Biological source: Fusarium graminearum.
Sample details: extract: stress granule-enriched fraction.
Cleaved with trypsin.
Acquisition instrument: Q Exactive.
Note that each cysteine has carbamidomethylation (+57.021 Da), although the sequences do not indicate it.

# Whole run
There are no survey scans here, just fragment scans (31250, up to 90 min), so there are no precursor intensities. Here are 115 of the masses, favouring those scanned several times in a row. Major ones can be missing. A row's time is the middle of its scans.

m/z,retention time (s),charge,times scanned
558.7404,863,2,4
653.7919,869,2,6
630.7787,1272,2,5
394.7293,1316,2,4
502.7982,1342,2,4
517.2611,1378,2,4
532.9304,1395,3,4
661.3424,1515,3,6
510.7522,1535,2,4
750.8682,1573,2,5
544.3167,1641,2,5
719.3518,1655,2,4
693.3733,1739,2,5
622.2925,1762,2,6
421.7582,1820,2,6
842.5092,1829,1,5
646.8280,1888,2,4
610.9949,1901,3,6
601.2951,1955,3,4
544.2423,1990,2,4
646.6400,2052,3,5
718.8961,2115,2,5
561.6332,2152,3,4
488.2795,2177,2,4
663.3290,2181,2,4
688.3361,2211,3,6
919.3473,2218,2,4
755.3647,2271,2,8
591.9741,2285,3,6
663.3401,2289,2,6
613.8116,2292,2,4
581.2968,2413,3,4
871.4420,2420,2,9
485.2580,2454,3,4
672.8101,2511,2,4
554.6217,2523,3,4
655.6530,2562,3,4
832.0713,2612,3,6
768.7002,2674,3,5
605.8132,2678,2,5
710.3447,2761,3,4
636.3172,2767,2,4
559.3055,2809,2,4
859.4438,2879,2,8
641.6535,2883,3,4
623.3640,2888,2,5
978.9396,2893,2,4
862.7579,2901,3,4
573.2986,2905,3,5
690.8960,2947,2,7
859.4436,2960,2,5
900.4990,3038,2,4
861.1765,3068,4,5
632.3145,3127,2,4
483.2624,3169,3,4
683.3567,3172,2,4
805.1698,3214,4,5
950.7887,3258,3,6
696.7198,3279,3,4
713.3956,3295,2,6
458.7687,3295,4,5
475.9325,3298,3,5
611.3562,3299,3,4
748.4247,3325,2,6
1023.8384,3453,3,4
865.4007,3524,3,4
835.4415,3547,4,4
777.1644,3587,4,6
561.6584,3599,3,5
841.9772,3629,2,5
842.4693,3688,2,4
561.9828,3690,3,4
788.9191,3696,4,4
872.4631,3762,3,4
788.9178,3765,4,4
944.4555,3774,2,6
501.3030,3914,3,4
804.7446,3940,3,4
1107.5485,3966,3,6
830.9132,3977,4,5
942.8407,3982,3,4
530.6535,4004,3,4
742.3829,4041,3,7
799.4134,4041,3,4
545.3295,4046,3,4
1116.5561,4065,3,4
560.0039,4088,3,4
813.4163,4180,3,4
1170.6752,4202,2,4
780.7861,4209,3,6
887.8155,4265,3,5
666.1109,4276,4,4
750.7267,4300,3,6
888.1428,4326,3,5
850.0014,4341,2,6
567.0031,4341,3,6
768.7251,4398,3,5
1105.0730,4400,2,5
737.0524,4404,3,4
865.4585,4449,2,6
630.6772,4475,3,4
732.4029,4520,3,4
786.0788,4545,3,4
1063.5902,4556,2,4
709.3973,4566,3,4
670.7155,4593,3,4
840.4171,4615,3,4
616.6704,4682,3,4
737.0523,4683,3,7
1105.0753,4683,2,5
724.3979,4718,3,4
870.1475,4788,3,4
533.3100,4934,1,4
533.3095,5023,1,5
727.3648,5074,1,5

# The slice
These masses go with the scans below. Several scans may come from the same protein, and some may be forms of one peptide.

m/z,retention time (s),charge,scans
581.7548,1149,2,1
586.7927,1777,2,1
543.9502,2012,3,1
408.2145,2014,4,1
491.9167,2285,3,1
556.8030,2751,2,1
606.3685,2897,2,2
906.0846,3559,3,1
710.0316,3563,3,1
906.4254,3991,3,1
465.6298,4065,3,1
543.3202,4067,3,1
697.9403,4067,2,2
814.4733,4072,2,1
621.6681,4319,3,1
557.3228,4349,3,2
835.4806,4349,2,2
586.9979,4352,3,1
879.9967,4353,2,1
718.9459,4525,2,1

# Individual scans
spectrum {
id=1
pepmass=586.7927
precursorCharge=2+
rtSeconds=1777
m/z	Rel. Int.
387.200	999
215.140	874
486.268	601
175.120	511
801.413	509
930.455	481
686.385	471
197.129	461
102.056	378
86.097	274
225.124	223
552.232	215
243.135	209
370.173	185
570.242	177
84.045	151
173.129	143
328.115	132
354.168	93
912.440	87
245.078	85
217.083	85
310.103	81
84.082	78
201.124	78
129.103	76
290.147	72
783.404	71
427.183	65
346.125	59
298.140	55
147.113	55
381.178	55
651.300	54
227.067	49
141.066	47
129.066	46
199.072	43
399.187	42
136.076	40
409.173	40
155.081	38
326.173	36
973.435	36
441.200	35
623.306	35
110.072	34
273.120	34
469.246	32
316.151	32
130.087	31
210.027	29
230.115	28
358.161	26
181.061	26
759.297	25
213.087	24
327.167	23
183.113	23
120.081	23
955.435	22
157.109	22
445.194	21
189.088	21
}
First choice: ELEDTVVPDR [very strong, 99%]
Source protein: CobW/HypB/UreG nucleotide-binding domain-containing protein (FUG_LOCUS89411, A0A2H3HSX5, Gibberella zeae)
Peaks accounted for:
ion	m/z
imm. E-H2O	84.045
imm. L/I	86.097
a1	102.056
y1-H2O	157.109
internal TV-CO	173.129
y1	175.120
internal TV-H2O	183.113
internal DT-CO	189.088
internal VP	197.129
internal DT-H2O	199.072
internal TV	201.124
internal PD	213.087
a2	215.140
internal DT	217.083
b2-H2O	225.124
internal ED-H2O	227.067
b2	243.135
internal ED	245.078
y2-NH3	273.120
y2	290.147
internal DTV-H2O	298.140
internal DTV	316.151
internal EDT-H2O	328.115
internal EDT	346.125
b3-H2O	354.168
internal LED	358.161
y3-NH3	370.173
y3	387.200
internal EDTV	445.194
y4-NH3	469.246
y4	486.268
b5-H2O	570.242
y6	686.385
y7-H2O	783.404
y7	801.413
y8-H2O	912.440
y8	930.455

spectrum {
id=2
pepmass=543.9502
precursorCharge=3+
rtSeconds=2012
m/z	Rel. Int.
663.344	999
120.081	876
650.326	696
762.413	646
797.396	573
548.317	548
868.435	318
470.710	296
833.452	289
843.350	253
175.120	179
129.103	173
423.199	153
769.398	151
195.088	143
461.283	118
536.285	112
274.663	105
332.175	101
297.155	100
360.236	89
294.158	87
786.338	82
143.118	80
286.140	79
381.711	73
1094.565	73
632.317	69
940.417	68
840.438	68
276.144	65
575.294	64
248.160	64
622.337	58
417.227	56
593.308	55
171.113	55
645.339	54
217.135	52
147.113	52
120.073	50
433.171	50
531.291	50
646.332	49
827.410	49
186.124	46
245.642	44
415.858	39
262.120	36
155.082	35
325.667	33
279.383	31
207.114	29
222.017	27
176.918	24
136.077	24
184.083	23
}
First choice: HGVEIGGFAVDSTGKR [very strong, 99%]
Source protein: Semialdehyde dehydrogenase NAD-binding domain-containing protein (FUG_LOCUS89257, A0A2H3H9Z3, Gibberella zeae)
Peaks accounted for:
ion	m/z
imm. F	120.081
internal IG-CO	143.118
internal IG	171.113
y1	175.120
internal GK	186.124
b2	195.088
internal GGF	262.120
y5^2	274.663
b3-H2O	276.144
internal GVE	286.140
b3	294.158
b6^2	297.155
b7^2	325.667
y6^2	332.175
y3	360.236
y7^2	381.711
y8^2	417.227
b4	423.199
y4	461.283
y5-NH3	531.291
b5	536.285
y5	548.317
b6-H2O	575.294
b6	593.308
a7	622.337
b7-H2O	632.317
y6-H2O	645.339
b7	650.326
y6	663.344
y7	762.413
a8	769.398
b8	797.396
y8	833.452
a9	840.438
b9	868.435
y11	1094.565

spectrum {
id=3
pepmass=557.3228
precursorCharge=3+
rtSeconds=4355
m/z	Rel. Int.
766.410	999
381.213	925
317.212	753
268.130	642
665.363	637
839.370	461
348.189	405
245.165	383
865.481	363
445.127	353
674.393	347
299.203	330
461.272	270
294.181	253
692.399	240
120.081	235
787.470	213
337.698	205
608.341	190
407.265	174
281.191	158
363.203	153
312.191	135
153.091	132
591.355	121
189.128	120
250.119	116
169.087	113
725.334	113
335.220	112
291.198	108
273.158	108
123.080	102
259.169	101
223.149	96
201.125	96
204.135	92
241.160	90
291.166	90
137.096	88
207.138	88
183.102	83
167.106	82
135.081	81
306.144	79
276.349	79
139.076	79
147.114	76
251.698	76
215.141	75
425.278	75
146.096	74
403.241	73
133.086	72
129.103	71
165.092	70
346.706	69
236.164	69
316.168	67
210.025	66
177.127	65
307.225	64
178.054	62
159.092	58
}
First choice: (+42.01)-PQIPITIVTGFLGSGK [very strong, 99%]
Source protein: CobW/HypB/UreG nucleotide-binding domain-containing protein (FUG_LOCUS89411, A0A2H3HSX5, Gibberella zeae)
Peaks accounted for:
ion	m/z
imm. F	120.081
y1-H2O	129.103
y1	147.114
internal VT	201.125
y2	204.135
internal IT	215.141
b2-H2O	250.119
b2	268.130
y3-H2O	273.158
y3	291.166
internal PIT-H2O	294.181
internal TGF	306.144
internal PIT	312.191
y4	348.189
b3-H2O	363.203
b3	381.213
internal IPIT	425.278
y5	461.272
b5	591.355
y6	608.341
y7	665.363
b6-H2O	674.393
b6	692.399
y8	766.410
b7-H2O	787.470
y9	865.481

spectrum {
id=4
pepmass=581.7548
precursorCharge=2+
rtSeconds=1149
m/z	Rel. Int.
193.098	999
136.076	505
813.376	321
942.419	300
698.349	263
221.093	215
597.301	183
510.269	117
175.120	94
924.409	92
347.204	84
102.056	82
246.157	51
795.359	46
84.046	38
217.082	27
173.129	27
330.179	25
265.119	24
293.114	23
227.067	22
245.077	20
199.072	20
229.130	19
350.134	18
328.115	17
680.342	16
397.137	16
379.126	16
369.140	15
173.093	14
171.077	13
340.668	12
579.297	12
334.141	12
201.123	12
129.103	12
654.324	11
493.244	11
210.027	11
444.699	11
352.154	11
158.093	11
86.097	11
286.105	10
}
First choice: GYEDTSYTAR [very strong, 99%]
Source protein: CobW/HypB/UreG nucleotide-binding domain-containing protein (FUG_LOCUS89411, A0A2H3HSX5, Gibberella zeae)
Peaks accounted for:
ion	m/z
imm. E-H2O	84.046
imm. E	102.056
imm. Y	136.076
y1-NH3	158.093
internal TA	173.093
y1	175.120
a2	193.098
internal DT-H2O	199.072
internal DT	217.082
b2	221.093
internal ED-H2O	227.067
y2-NH3	229.130
internal ED	245.077
y2	246.157
internal YT	265.119
internal YE	293.114
y3-NH3	330.179
internal TSY-H2O	334.141
y3	347.204
b3	350.134
internal TSY	352.154
y4-NH3	493.244
y4	510.269
y5	597.301
y6-H2O	680.342
y6	698.349
y7-H2O	795.359
y7	813.376
y8-H2O	924.409
y8	942.419

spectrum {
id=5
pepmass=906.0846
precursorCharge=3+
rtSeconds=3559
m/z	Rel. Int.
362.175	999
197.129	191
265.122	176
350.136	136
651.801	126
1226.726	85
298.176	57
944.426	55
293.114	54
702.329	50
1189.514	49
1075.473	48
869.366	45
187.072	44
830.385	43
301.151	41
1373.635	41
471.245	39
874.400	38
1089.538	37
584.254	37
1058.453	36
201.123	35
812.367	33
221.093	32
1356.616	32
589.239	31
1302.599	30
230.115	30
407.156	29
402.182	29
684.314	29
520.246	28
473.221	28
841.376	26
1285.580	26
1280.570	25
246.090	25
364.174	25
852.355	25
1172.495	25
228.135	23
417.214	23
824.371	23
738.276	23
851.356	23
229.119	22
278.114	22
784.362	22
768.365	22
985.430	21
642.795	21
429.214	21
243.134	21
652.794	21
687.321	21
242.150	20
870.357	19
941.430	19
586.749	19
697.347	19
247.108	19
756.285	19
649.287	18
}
First choice: GAATQCLQNMNLALGYGEYEGIPVM(+15.99) [very strong, 99%]
Source protein: Semialdehyde dehydrogenase NAD-binding domain-containing protein (FUG_LOCUS89257, A0A2H3H9Z3, Gibberella zeae)
Peaks accounted for:
ion	m/z
internal GE	187.072
internal PV	197.129
y2-CH4SO	201.123
internal GY	221.093
internal NL	228.135
internal TQ	230.115
internal LQ	242.150
internal NM	246.090
y2	265.122
internal GYG	278.114
internal EY	293.114
y3-CH4SO	298.176
b4	301.151
internal YGE	350.136
y3	362.175
internal QCL	402.182
internal GYGE	407.156
b5	429.214
internal NMNL	473.221
b6	589.239
b7-H2O	684.314
b7	702.329
b8-H2O	812.367
b8	830.385
b9	944.426
b10-NH3	1058.453
b10	1075.473
b11-NH3	1172.495
b11	1189.514
b12-NH3	1285.580
b12	1302.599
b13-NH3	1356.616
b13	1373.635

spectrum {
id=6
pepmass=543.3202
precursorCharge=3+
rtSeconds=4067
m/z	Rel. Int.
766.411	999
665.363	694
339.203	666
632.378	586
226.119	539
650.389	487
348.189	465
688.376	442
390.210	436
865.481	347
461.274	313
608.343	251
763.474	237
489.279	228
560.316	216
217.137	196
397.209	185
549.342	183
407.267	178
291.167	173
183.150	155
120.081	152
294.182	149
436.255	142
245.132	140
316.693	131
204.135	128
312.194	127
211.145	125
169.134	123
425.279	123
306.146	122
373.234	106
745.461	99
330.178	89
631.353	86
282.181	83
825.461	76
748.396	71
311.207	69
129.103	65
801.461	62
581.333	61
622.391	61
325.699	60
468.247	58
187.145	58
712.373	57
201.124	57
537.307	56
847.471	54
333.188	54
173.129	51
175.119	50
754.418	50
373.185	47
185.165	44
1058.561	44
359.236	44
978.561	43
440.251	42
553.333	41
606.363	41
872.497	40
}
Relative to scan 3, this peptide measures about 42.01 Da lighter. The peaks in common include scan 3's y2, y3, y4, y5, y6, y7, y8 and y9. Shifted by that mass: scan 3's b2 to 226.119, b3 to 339.203, b5 to 549.342, b6 to 650.389.
First choice: PQIPITIVTGFLGSGK [very strong, 99%]
Source protein: CobW/HypB/UreG nucleotide-binding domain-containing protein (FUG_LOCUS89411, A0A2H3HSX5, Gibberella zeae)
Peaks accounted for:
ion	m/z
imm. F	120.081
y1-H2O	129.103
internal VT-CO	173.129
internal IP-CO	183.150
internal VT	201.124
y2	204.135
internal IP	211.145
b2	226.119
y3	291.167
internal PIT-H2O	294.182
internal TGF	306.146
a3	311.207
internal PIT	312.194
y4-H2O	330.178
y7^2	333.188
b3	339.203
y4	348.189
internal IPIT	425.279
b4	436.255
y5	461.274
b5	549.342
y6	608.343
a6	622.391
b6-H2O	632.378
b6	650.389
y7	665.363
b7-H2O	745.461
y8-H2O	748.396
b7	763.474
y8	766.411
y9-H2O	847.471
y9	865.481
y10	978.561
Likely interfering peptide: IMLPLADALGAAVGASR [z=3] - y1 175.119, b2 245.132, y4 390.210, y5 489.279, y6 560.316, y7 631.353, y8 688.376, b7 754.418, y9 801.461, b8 825.461, y10 872.497, y12 1058.561

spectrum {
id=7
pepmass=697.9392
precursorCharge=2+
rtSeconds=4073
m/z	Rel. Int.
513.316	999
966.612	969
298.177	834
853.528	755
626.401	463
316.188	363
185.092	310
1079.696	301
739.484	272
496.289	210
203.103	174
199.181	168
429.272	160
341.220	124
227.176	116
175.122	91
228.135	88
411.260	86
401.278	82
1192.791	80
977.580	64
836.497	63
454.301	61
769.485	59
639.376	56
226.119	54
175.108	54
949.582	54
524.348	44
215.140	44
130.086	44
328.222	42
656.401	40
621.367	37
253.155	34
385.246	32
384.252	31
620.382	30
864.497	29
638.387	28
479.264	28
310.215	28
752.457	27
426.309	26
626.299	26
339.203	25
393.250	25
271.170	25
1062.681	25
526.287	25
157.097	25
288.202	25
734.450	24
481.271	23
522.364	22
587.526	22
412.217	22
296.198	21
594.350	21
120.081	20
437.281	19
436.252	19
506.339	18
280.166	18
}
First choice: TTLILNLIPQLR [very strong, 99%]
Source protein: CobW/HypB/UreG nucleotide-binding domain-containing protein (FUG_LOCUS89411, A0A2H3HSX5, Gibberella zeae)
Peaks accounted for:
ion	m/z
a2	175.108
y1	175.122
b2-H2O	185.092
internal LI-CO	199.181
b2	203.103
internal TL	215.140
internal PQ	226.119
internal LI	227.176
internal LN	228.135
y2	288.202
b3-H2O	298.177
internal TLI-H2O	310.215
b3	316.188
internal TLI	328.222
internal IPQ	339.203
internal ILN	341.220
a4	401.278
b4-H2O	411.260
b4	429.272
internal LILN	454.301
y4-NH3	496.289
y4	513.316
b5-H2O	524.348
y5	626.401
b6-H2O	638.387
b6-NH3	639.376
b6	656.401
y6	739.484
b7-NH3	752.457
b7	769.485
y7-NH3	836.497
y7	853.528
y8-NH3	949.582
y8	966.612
y9	1079.696
y10	1192.791

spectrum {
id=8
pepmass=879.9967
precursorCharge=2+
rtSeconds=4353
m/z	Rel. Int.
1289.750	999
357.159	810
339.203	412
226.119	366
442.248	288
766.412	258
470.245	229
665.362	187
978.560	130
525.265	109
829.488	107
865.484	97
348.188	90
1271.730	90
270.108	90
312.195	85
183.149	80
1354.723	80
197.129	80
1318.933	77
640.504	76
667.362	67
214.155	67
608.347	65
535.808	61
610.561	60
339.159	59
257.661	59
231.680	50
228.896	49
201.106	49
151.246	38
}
Relative to scan 6, the neutral mass is about 131.04 Da heavier. Shared peaks include scan 6's y4, y6, y7, y8, y9 and y10. Shifted by that mass: scan 6's b2 to 357.159 (b3 here), b3 to 470.245 (b4 here).
First choice: MPQIPITIVTGFLGSGK [very strong, 99%]
Source protein: CobW/HypB/UreG nucleotide-binding domain-containing protein (FUG_LOCUS89411, A0A2H3HSX5, Gibberella zeae)
Peaks accounted for:
ion	m/z
a2	201.106
internal PQ	226.119
internal PIT	312.195
internal PQI	339.203
y4	348.188
b3	357.159
a4	442.248
b4	470.245
y6	608.347
y7	665.362
y8	766.412
y9	865.484
y10	978.560
y13-H2O	1271.730
y13	1289.750

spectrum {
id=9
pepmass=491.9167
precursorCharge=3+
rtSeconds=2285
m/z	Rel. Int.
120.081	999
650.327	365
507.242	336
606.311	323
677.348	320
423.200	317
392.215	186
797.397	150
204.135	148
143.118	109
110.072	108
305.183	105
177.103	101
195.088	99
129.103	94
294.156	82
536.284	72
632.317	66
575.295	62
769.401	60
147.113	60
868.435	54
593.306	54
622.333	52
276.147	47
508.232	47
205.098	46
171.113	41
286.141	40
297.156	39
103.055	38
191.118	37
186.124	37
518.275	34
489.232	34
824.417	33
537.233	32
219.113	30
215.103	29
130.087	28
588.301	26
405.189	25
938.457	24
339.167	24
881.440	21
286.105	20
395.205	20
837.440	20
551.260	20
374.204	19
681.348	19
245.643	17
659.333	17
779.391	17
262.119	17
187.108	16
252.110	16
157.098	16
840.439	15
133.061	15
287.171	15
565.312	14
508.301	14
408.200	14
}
Relative to scan 2, this peptide measures about 156.10 Da lighter. Recurring here: that scan's b3, b4, b5, b6, b6^2, b7, b8 and b9. Shifted by that mass: scan 2's y3 to 204.135 (y2 here), y4 to 305.183 (y3 here), y5 to 392.215 (y4 here), y6 to 507.242 (y5 here), y7 to 606.311 (y6 here).
First choice: HGVEIGGFAVDSTGK [very strong, 99%]
Source protein: Semialdehyde dehydrogenase NAD-binding domain-containing protein (FUG_LOCUS89257, A0A2H3H9Z3, Gibberella zeae)
Peaks accounted for:
ion	m/z
imm. H	110.072
imm. F	120.081
y1-H2O	129.103
y1-NH3	130.087
internal IG-CO	143.118
y1	147.113
internal GV	157.098
internal IG	171.113
internal GF-CO	177.103
y2-H2O	186.124
y2-NH3	187.108
internal FA-CO	191.118
b2	195.088
y2	204.135
internal GF	205.098
internal VD	215.103
internal FA	219.113
internal GGF	262.119
b3-H2O	276.147
internal GVE	286.141
y3-H2O	287.171
b3	294.156
b6^2	297.156
y3	305.183
y4-H2O	374.204
y4	392.215
a4	395.205
b4-H2O	405.189
b4	423.200
y5-H2O	489.232
y5	507.242
b5-H2O	518.275
b5	536.284
a6	565.312
b6-H2O	575.295
y6-H2O	588.301
b6	593.306
y6	606.311
a7	622.333
b7-H2O	632.317
b7	650.327
y7-H2O	659.333
y7	677.348
a8	769.401
b8-H2O	779.391
b8	797.397
y8	824.417
a9	840.439
b9	868.435
y9	881.440
y10	938.457

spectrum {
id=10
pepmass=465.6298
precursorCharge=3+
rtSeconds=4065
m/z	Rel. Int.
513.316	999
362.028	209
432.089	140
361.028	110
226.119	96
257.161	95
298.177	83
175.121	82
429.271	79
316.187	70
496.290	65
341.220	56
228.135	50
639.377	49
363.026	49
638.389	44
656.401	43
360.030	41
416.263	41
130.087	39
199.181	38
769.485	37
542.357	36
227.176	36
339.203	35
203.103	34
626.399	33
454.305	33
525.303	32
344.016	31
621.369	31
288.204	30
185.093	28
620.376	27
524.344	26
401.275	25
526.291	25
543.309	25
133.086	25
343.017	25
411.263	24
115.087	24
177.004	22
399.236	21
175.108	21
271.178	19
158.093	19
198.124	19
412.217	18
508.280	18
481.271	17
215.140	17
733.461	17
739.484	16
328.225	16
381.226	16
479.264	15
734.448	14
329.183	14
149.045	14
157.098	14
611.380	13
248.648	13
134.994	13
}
The same neutral mass as scan 7, in a different charge state and at about the same time. Shared peaks include scan 7's b4, b6, b7, y1, y2, y4, y5 and y6.
First choice: TTLILNLIPQLR [very strong, 99%]
Source protein: CobW/HypB/UreG nucleotide-binding domain-containing protein (FUG_LOCUS89411, A0A2H3HSX5, Gibberella zeae)
Peaks accounted for:
ion	m/z
y1-NH3	158.093
a2	175.108
y1	175.121
b2-H2O	185.093
internal PQ-CO	198.124
internal LI-CO	199.181
b2	203.103
internal TL	215.140
internal PQ	226.119
internal LI	227.176
internal LN	228.135
y4-NH3^2	248.648
y4^2	257.161
y2-NH3	271.178
y2	288.204
b3-H2O	298.177
b3	316.187
internal TLI	328.225
internal IPQ	339.203
internal ILN	341.220
y3-NH3	399.236
a4	401.275
b4-H2O	411.263
y3	416.263
b4	429.271
internal LILN	454.305
y4-NH3	496.290
y4	513.316
b5-H2O	524.344
b5	542.357
y5	626.399
b6-H2O	638.389
b6-NH3	639.377
b6	656.401
y6	739.484
b7	769.485

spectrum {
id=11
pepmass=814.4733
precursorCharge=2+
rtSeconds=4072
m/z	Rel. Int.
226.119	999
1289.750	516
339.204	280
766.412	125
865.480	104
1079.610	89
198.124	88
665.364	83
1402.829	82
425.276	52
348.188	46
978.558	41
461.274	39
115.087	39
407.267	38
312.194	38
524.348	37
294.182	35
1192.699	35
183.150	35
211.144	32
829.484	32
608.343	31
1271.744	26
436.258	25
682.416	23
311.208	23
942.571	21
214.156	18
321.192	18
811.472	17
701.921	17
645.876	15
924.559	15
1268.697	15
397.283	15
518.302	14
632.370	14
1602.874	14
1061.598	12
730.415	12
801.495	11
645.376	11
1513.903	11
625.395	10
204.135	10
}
Same neutral mass as scan 6, at another charge and at about the same time. The peaks in common include that scan's y2, y4, y5, y6, y7, y8, y9 and y10.
First choice: PQIPITIVTGFLGSGK [very strong, 99%]
Source protein: CobW/HypB/UreG nucleotide-binding domain-containing protein (FUG_LOCUS89411, A0A2H3HSX5, Gibberella zeae)
Peaks accounted for:
ion	m/z
internal IP-CO	183.150
a2	198.124
y2	204.135
internal IP	211.144
b2	226.119
internal PIT-H2O	294.182
a3	311.208
internal PIT	312.194
b3-H2O	321.192
b3	339.204
y4	348.188
internal IPIT	425.276
b4	436.258
y5	461.274
internal PITIV	524.348
y6	608.343
internal PITIVT	625.395
b6-H2O	632.370
y13^2	645.376
y13^2 isotope	645.876
y7	665.364
y14^2	701.921
y8	766.412
y9	865.480
y10	978.558
y11-H2O	1061.598
y11	1079.610
y12	1192.699
y13-H2O	1271.744
y13	1289.750
y14	1402.829

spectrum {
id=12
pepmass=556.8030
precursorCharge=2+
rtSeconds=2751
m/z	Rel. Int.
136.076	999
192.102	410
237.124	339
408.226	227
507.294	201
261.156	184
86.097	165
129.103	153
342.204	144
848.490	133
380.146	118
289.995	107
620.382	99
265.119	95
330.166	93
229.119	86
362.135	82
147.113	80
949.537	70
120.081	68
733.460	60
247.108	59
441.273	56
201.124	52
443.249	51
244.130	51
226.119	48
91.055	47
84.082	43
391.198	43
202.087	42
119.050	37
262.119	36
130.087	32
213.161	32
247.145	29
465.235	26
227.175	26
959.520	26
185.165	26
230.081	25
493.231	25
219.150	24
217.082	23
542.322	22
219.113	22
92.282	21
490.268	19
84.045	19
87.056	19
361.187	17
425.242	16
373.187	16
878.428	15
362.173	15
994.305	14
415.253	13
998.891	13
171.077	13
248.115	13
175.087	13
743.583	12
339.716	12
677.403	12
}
First choice: YTDLIVFNK [very strong, 99%]
Source protein: CobW/HypB/UreG nucleotide-binding domain-containing protein (FUG_LOCUS89411, A0A2H3HSX5, Gibberella zeae)
Peaks accounted for:
ion	m/z
imm. K-NH3	84.082
imm. L/I	86.097
imm. N	87.056
imm. F	120.081
y1-H2O	129.103
y1-NH3	130.087
imm. Y	136.076
y1	147.113
internal IV-CO	185.165
internal DL-CO	201.124
internal IV	213.161
internal TD	217.082
internal VF-CO	219.150
internal LI	227.175
internal DL	229.119
a2	237.124
y2-NH3	244.130
b2-H2O	247.108
internal VF	247.145
y2	261.156
internal FN	262.119
b2	265.119
internal TDL	330.166
internal DLI	342.204
internal VFN	361.187
b3-H2O	362.135
b3	380.146
y3-NH3	391.198
y3	408.226
internal DLIV	441.273
internal TDLI	443.249
a4	465.235
y4-NH3	490.268
b4	493.231
y4	507.294
y5	620.382
y6	733.460
y7	848.490
y8	949.537

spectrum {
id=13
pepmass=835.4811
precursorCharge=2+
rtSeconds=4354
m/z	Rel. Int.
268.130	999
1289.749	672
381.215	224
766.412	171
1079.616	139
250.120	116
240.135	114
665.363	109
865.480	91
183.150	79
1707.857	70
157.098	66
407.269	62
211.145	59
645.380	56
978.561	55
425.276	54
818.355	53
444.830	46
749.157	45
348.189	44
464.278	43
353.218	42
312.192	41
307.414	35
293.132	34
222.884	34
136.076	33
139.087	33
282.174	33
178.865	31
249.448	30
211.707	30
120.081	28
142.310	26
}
Same neutral mass as scan 3, in a different charge state and at about the same time. Shared peaks include scan 3's b2, b3, y4, y7, y8 and y9.
First choice: (+42.01)-PQIPITIVTGFLGSGK [very strong, 99%]
Source protein: CobW/HypB/UreG nucleotide-binding domain-containing protein (FUG_LOCUS89411, A0A2H3HSX5, Gibberella zeae)
Peaks accounted for:
ion	m/z
imm. F	120.081
internal IP-CO	183.150
internal IP	211.145
a2	240.135
b2-H2O	250.120
b2	268.130
internal PIT	312.192
y4	348.189
a3	353.218
b3	381.215
internal IPIT	425.276
y13^2	645.380
y7	665.363
y8	766.412
y9	865.480
y10	978.561
y11	1079.616
y13	1289.749

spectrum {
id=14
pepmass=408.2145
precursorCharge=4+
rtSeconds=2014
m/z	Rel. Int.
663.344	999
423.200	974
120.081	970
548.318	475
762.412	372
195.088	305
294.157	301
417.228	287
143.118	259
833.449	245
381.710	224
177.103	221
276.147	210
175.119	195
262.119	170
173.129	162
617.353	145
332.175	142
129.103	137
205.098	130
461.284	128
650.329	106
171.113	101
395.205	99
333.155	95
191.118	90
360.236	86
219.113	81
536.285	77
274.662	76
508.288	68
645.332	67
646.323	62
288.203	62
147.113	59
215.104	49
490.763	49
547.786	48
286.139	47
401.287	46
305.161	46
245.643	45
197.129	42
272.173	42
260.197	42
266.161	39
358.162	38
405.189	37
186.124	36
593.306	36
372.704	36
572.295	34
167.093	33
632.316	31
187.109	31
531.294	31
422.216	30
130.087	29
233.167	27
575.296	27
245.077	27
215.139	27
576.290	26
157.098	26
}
Same neutral mass as scan 2, at another charge and at about the same time. Shared peaks include scan 2's y5, y5^2, y6, y6^2, y7, y7^2, y8 and y8^2.
First choice: HGVEIGGFAVDSTGKR [very strong, 99%]
Source protein: Semialdehyde dehydrogenase NAD-binding domain-containing protein (FUG_LOCUS89257, A0A2H3H9Z3, Gibberella zeae)
Peaks accounted for:
ion	m/z
imm. F	120.081
internal GV-CO	129.103
internal IG-CO	143.118
internal GV	157.098
a2	167.093
internal IG	171.113
y1	175.119
internal GF-CO	177.103
internal GK	186.124
internal VD-CO	187.109
internal FA-CO	191.118
b2	195.088
internal GF	205.098
internal VD	215.104
internal FA	219.113
internal GGF	262.119
a3	266.161
y5^2	274.662
b3-H2O	276.147
internal GVE	286.139
b3	294.157
y6^2	332.175
internal GGFA	333.155
y3	360.236
y7-H2O^2	372.704
y7^2	381.710
a4	395.205
b4-H2O	405.189
y8^2	417.228
b4	423.200
y4	461.284
y9^2	490.763
a5	508.288
y5-NH3	531.294
b5	536.285
y11^2	547.786
y5	548.318
b6-H2O	575.296
b6	593.306
b7-H2O	632.316
y6-H2O	645.332
y6-NH3	646.323
b7	650.329
y6	663.344
y7	762.412
y8	833.449

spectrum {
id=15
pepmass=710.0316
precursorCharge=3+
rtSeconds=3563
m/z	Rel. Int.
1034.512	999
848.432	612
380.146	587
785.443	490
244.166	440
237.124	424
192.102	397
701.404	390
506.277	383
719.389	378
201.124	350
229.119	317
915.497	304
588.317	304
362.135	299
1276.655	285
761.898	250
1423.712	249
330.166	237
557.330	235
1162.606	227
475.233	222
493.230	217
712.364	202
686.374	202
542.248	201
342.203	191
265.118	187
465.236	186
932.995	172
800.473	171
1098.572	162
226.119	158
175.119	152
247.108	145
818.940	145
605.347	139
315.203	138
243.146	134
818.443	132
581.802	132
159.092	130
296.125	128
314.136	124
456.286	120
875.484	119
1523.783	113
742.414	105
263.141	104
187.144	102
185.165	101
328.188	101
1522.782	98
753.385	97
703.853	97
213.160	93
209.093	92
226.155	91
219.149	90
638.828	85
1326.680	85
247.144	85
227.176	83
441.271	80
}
Against scan 12, the neutral mass is about 1015.48 Da heavier. The peaks in common include scan 12's b2, b3 and b4. Shifted by that mass: that scan's y1 to 1162.606 (y9 here), y2 to 1276.655 (y10 here), y3 to 1423.712 (y11 here), y4 to 1522.782 (y12 here).
First choice: YTDLIVFNKWENVSMLR [very strong, 99%]
Source protein: CobW/HypB/UreG nucleotide-binding domain-containing protein (FUG_LOCUS89411, A0A2H3HSX5, Gibberella zeae)
Peaks accounted for:
ion	m/z
imm. W	159.092
y1	175.119
internal IV-CO	185.165
internal IV	213.160
internal VF-CO	219.149
internal LI	227.176
a2	237.124
internal NK	243.146
b2-H2O	247.108
internal VF	247.144
b2	265.118
internal DLI	342.203
b3-H2O	362.135
b3	380.146
internal DLIV	441.271
a4	465.236
b4	493.230
y4	506.277
y9^2	581.802
y5-NH3	588.317
y5	605.347
y10^2	638.828
y11-NH3^2	703.853
y11^2	712.364
y6	719.389
b12-H2O^2	753.385
y12^2	761.898
y13^2	818.443
y13^2 isotope	818.940
y7	848.432
y8	1034.512
y9	1162.606
y10	1276.655
y11	1423.712
y12	1522.782
y12 isotope	1523.783
Likely interfering peptide: DLTKVEVPTDIDVILCAPK [z=3] - b2 229.119, y2 244.166, y3 315.203, b3 330.166, y4 475.233, b5 557.330, b6 686.374, y6 701.404, b7 785.443, y7 800.473, y8 915.497, b10 1098.572, b12 1326.680

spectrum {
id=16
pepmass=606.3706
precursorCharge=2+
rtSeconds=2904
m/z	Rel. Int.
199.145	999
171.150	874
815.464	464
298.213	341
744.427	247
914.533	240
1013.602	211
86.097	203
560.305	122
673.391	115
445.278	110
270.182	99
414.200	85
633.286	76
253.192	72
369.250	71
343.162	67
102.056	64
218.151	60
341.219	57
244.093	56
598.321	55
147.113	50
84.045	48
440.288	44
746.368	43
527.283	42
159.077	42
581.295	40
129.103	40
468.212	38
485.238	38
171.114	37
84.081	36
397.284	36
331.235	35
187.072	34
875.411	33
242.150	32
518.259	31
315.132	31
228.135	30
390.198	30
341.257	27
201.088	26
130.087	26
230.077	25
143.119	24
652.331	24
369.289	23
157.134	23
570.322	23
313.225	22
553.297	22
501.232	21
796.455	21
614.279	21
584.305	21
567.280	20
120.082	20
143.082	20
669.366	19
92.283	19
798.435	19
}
First choice: VVVVAAIDNLAK [very strong, 99%]
Source protein: Semialdehyde dehydrogenase NAD-binding domain-containing protein (FUG_LOCUS89257, A0A2H3H9Z3, Gibberella zeae)
Peaks accounted for:
ion	m/z
imm. K-NH3	84.081
imm. L/I	86.097
y1-H2O	129.103
y1-NH3	130.087
internal AA	143.082
internal VA-CO	143.119
y1	147.113
internal VA	171.114
a2	171.150
b2	199.145
y2	218.151
internal NL	228.135
internal DN	230.077
internal VAA	242.150
internal VVA	270.182
b3	298.213
y3-H2O	313.225
y3	331.235
internal VVAA	341.219
internal IDN	343.162
internal VVVA	369.250
a4	369.289
b4	397.284
internal AIDN	414.200
y4	445.278
y5	560.305
y6	673.391
y7	744.427
y8-NH3	798.435
y8	815.464
y9	914.533
y10	1013.602

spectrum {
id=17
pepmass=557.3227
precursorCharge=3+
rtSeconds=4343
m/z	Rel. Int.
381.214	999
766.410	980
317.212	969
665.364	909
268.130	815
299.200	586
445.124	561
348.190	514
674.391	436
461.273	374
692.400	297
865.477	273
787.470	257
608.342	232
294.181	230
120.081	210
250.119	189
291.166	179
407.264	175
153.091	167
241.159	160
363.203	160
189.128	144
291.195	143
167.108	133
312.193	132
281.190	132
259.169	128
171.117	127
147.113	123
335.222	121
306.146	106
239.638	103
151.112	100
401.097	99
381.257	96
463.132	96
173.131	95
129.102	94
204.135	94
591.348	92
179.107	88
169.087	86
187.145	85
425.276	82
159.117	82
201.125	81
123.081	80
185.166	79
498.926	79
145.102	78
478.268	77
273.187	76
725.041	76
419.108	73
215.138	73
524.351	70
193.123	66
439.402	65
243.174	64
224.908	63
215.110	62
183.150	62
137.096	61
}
The same precursor as scan 3 and at about the same time. Recurring here: that scan's y2, y3, y4, y5, y6, y7, y8 and y9.
First choice: (+42.01)-PQIPITIVTGFLGSGK [very strong, 99%]
Source protein: CobW/HypB/UreG nucleotide-binding domain-containing protein (FUG_LOCUS89411, A0A2H3HSX5, Gibberella zeae)
Peaks accounted for:
ion	m/z
imm. F	120.081
y1-H2O	129.102
y1	147.113
internal IT-CO	187.145
internal VT	201.125
y2	204.135
internal IT	215.138
b2-H2O	250.119
b2	268.130
y3	291.166
internal PIT-H2O	294.181
internal TGF	306.146
internal PIT	312.193
y4	348.190
b3-H2O	363.203
b3	381.214
internal IPIT	425.276
y5	461.273
b4	478.268
b5	591.348
y6	608.342
y7	665.364
b6-H2O	674.391
b6	692.400
y8	766.410
b7-H2O	787.470
y9	865.477

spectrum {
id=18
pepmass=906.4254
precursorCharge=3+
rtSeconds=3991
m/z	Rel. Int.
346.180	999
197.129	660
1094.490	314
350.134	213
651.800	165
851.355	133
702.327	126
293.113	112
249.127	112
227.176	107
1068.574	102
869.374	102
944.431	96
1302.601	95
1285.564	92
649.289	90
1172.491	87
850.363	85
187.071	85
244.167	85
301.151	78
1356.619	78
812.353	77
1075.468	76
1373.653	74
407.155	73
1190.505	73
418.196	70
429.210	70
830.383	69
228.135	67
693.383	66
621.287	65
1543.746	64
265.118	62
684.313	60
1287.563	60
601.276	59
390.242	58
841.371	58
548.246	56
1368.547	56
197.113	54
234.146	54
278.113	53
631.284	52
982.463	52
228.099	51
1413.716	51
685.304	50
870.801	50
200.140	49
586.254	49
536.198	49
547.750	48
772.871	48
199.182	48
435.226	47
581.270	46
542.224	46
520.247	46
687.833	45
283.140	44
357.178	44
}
First choice: GAATQCLQNMNLALGYGEYEGIPVM(+15.99) isolated at M+1 [weak, 45%]; else GAATQCLQNMNLALGYGEYEGIP(+15.99)VM isolated at M+1 [weak, 40%]
The site of the modification is ambiguous.
Source protein: Semialdehyde dehydrogenase NAD-binding domain-containing protein (FUG_LOCUS89257, A0A2H3H9Z3, Gibberella zeae)
Peaks accounted for, assuming the first:
ion	m/z
y2	265.118
b4-H2O	283.140
b4	301.151
b5	429.210
b7-H2O	684.313
b7-NH3	685.304
b7	702.327
b8	830.383
b9	944.431
b10	1075.468
b11-NH3	1172.491
b12-NH3	1285.564
b12	1302.601
b13-NH3	1356.619
b13	1373.653
b15	1543.746

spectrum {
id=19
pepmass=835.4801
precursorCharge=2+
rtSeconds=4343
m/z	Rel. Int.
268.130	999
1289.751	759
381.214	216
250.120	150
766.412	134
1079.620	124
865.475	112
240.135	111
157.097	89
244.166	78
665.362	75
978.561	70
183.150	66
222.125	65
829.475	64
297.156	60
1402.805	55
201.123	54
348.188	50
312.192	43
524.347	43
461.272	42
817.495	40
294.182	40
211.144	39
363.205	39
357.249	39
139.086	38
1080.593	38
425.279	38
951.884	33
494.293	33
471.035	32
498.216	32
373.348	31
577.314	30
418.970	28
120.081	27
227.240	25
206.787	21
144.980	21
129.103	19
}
The same neutral mass as scan 17, at another charge and at about the same time. The peaks in common include scan 17's b2, b3, y4, y5, y7, y8 and y9.
First choice: (+42.01)-PQIPITIVTGFLGSGK [very strong, 99%]
Source protein: CobW/HypB/UreG nucleotide-binding domain-containing protein (FUG_LOCUS89411, A0A2H3HSX5, Gibberella zeae)
Peaks accounted for:
ion	m/z
imm. F	120.081
y1-H2O	129.103
internal IP-CO	183.150
internal VT	201.123
internal IP	211.144
a2	240.135
b2-H2O	250.120
b2	268.130
internal PIT-H2O	294.182
internal PIT	312.192
y4	348.188
b3-H2O	363.205
b3	381.214
internal IPIT	425.279
y5	461.272
internal PITIV	524.347
y7	665.362
y8	766.412
y9	865.475
y10	978.561
y11	1079.620
y13	1289.751

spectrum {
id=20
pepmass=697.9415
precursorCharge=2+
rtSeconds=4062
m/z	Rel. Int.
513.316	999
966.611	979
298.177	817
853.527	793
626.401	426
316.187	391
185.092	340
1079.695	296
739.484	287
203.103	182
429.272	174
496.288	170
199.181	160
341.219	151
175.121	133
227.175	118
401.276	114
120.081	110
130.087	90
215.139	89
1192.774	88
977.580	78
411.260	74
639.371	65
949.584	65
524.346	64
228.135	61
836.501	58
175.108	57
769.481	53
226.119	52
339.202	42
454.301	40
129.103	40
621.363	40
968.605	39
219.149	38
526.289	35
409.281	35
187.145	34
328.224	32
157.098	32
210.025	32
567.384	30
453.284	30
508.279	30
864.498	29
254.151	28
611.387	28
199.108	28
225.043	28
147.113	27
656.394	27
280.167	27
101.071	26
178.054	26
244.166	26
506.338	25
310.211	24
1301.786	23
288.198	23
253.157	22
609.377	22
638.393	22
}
The same neutral mass as scan 10, in a different charge state and at about the same time. Shared peaks include that scan's b3, b4, b6, b7, y1, y4, y5 and y6.
First choice: TTLILNLIPQLR [very strong, 99%]
Source protein: CobW/HypB/UreG nucleotide-binding domain-containing protein (FUG_LOCUS89411, A0A2H3HSX5, Gibberella zeae)
Peaks accounted for:
ion	m/z
imm. Q	101.071
a2	175.108
y1	175.121
b2-H2O	185.092
internal TL-CO	187.145
internal LI-CO	199.181
b2	203.103
internal TL	215.139
internal PQ	226.119
internal LI	227.175
internal LN	228.135
b3-H2O	298.177
internal TLI-H2O	310.211
b3	316.187
internal TLI	328.224
internal IPQ	339.202
internal ILN	341.219
a4	401.276
b4-H2O	411.260
b4	429.272
internal LILN	454.301
y4-NH3	496.288
y4	513.316
b5-H2O	524.346
y5-NH3	609.377
y5	626.401
b6-H2O	638.393
b6-NH3	639.371
b6	656.394
y6	739.484
b7	769.481
y7-NH3	836.501
y7	853.527
y8-NH3	949.584
y8	966.611
y9	1079.695
y10	1192.774

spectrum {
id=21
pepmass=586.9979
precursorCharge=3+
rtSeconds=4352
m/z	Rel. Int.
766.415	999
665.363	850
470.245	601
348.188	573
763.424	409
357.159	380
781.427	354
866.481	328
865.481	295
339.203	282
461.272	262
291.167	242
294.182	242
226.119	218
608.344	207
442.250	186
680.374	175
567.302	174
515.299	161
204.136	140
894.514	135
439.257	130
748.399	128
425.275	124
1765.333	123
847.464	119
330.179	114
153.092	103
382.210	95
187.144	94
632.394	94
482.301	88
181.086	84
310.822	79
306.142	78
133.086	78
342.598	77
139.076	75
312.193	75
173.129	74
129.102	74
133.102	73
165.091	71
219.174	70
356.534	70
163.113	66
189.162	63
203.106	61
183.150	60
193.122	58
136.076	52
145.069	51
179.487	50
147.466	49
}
Same neutral mass as scan 8, in a different charge state and at about the same time. The peaks in common include that scan's b3, b4, y4, y6, y7, y8 and y9.
First choice: MPQIPITIVTGFLGSGK [very strong, 98%]
Source protein: CobW/HypB/UreG nucleotide-binding domain-containing protein (FUG_LOCUS89411, A0A2H3HSX5, Gibberella zeae)
Peaks accounted for:
ion	m/z
y1-H2O	129.102
y2	204.136
internal PQ	226.119
y3	291.167
internal PIT-H2O	294.182
internal PIT	312.193
y4-H2O	330.179
internal PQI	339.203
y4	348.188
b3	357.159
internal IPIT	425.275
a4	442.250
y5	461.272
b4	470.245
b5	567.302
y6	608.344
y7	665.363
b6	680.374
y8-H2O	748.399
b7-H2O	763.424
y8	766.415
b7	781.427
y9-H2O	847.464
y9	865.481
y9 isotope	866.481
b8	894.514

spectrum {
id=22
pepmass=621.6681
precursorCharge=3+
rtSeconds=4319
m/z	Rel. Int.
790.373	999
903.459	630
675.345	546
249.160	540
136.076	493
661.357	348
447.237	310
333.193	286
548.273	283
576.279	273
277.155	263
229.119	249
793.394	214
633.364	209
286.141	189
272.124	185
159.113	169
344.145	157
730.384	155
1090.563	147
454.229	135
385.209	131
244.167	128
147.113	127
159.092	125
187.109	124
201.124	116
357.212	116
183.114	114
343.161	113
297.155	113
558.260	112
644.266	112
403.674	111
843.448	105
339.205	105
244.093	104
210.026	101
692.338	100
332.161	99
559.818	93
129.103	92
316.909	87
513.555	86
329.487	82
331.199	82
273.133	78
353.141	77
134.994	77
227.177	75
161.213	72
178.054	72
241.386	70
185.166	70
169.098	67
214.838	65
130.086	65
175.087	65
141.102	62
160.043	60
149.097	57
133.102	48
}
First choice: YILDGVISVIDVENWK [very strong, 99%]
Source protein: CobW/HypB/UreG nucleotide-binding domain-containing protein (FUG_LOCUS89411, A0A2H3HSX5, Gibberella zeae)
Peaks accounted for:
ion	m/z
y1-H2O	129.103
y1-NH3	130.086
imm. Y	136.076
y1	147.113
imm. W	159.092
internal SV-CO	159.113
internal SV-H2O	169.098
internal IS-H2O	183.114
internal SV	187.109
internal IS	201.124
internal IL	227.177
internal LD	229.119
internal EN	244.093
a2	249.160
internal DGV	272.124
b2	277.155
internal LDG	286.141
y2	333.193
internal VEN	343.161
internal DVE	344.145
internal GVIS	357.212
internal LDGV	385.209
y3	447.237
y4	576.279
a6	633.364
b6	661.357
y5	675.345
y6	790.373
y7	903.459

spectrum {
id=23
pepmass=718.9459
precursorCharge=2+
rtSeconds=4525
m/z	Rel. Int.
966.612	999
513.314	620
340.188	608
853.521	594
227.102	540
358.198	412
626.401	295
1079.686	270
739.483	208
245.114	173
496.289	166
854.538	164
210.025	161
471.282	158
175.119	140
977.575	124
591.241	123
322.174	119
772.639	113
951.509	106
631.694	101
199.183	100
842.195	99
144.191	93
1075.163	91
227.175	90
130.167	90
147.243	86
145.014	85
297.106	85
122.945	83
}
Against scan 20, this peptide measures about 42.01 Da heavier. Recurring here: scan 20's y1, y4, y5, y6, y7, y8 and y9. Moved by the same mass: that scan's b2 to 245.114, b3 to 358.198, b4 to 471.282.
First choice: (+42.01)-TTLILNLIPQLR [strong, 90%]
Source protein: CobW/HypB/UreG nucleotide-binding domain-containing protein (FUG_LOCUS89411, A0A2H3HSX5, Gibberella zeae)
Peaks accounted for:
ion	m/z
y1	175.119
internal LI-CO	199.183
b2-H2O	227.102
internal LI	227.175
b2	245.114
b3-H2O	340.188
b3	358.198
b4	471.282
y4-NH3	496.289
y4	513.314
y5	626.401
y6	739.483
y7	853.521
y8	966.612
y9	1079.686

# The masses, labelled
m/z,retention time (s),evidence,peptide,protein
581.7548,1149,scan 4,GYEDTSYTAR,CobW/HypB/UreG nucleotide-binding domain-containing protein (A0A2H3HSX5)
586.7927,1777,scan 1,ELEDTVVPDR,CobW/HypB/UreG nucleotide-binding domain-containing protein (A0A2H3HSX5)
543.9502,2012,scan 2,HGVEIGGFAVDSTGKR,Semialdehyde dehydrogenase NAD-binding domain-containing protein (A0A2H3H9Z3)
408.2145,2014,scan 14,HGVEIGGFAVDSTGKR,Semialdehyde dehydrogenase NAD-binding domain-containing protein (A0A2H3H9Z3)
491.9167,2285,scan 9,HGVEIGGFAVDSTGK,Semialdehyde dehydrogenase NAD-binding domain-containing protein (A0A2H3H9Z3)
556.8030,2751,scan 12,YTDLIVFNK,CobW/HypB/UreG nucleotide-binding domain-containing protein (A0A2H3HSX5)
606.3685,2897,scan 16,VVVVAAIDNLAK,Semialdehyde dehydrogenase NAD-binding domain-containing protein (A0A2H3H9Z3)
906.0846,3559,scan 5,GAATQCLQNMNLALGYGEYEGIPVM(+15.99),Semialdehyde dehydrogenase NAD-binding domain-containing protein (A0A2H3H9Z3)
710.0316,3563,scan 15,YTDLIVFNKWENVSMLR,CobW/HypB/UreG nucleotide-binding domain-containing protein (A0A2H3HSX5)
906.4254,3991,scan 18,GAATQCLQNMNLALGYGEYEGIPVM(+15.99) isolated at M+1 (site uncertain),Semialdehyde dehydrogenase NAD-binding domain-containing protein (A0A2H3H9Z3)
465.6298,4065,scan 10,TTLILNLIPQLR,CobW/HypB/UreG nucleotide-binding domain-containing protein (A0A2H3HSX5)
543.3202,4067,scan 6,PQIPITIVTGFLGSGK,CobW/HypB/UreG nucleotide-binding domain-containing protein (A0A2H3HSX5)
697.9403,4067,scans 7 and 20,TTLILNLIPQLR,CobW/HypB/UreG nucleotide-binding domain-containing protein (A0A2H3HSX5)
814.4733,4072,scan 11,PQIPITIVTGFLGSGK,CobW/HypB/UreG nucleotide-binding domain-containing protein (A0A2H3HSX5)
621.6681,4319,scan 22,YILDGVISVIDVENWK,CobW/HypB/UreG nucleotide-binding domain-containing protein (A0A2H3HSX5)
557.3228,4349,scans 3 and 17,(+42.01)-PQIPITIVTGFLGSGK,CobW/HypB/UreG nucleotide-binding domain-containing protein (A0A2H3HSX5)
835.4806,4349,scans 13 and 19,(+42.01)-PQIPITIVTGFLGSGK,CobW/HypB/UreG nucleotide-binding domain-containing protein (A0A2H3HSX5)
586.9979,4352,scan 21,MPQIPITIVTGFLGSGK,CobW/HypB/UreG nucleotide-binding domain-containing protein (A0A2H3HSX5)
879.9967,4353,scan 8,MPQIPITIVTGFLGSGK,CobW/HypB/UreG nucleotide-binding domain-containing protein (A0A2H3HSX5)
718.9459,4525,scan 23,(+42.01)-TTLILNLIPQLR,CobW/HypB/UreG nucleotide-binding domain-containing protein (A0A2H3HSX5)

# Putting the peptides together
- Scans 1, 3, 4, 6, 7, 8, 10, 11, 12, 13, 15, 17, 19, 20, 21, 22 and 23: 8 peptides of CobW/HypB/UreG nucleotide-binding domain-containing protein (FUG_LOCUS89411, A0A2H3HSX5, Gibberella zeae). These scans cover residues 1-29, 84-93, 121-146 and 151-167 of its 371 residues.
- Scans 2, 5, 9, 14, 16 and 18: 4 peptides of Semialdehyde dehydrogenase NAD-binding domain-containing protein (FUG_LOCUS89257, A0A2H3H9Z3, Gibberella zeae). These scans cover residues 339-391 of its 391 residues.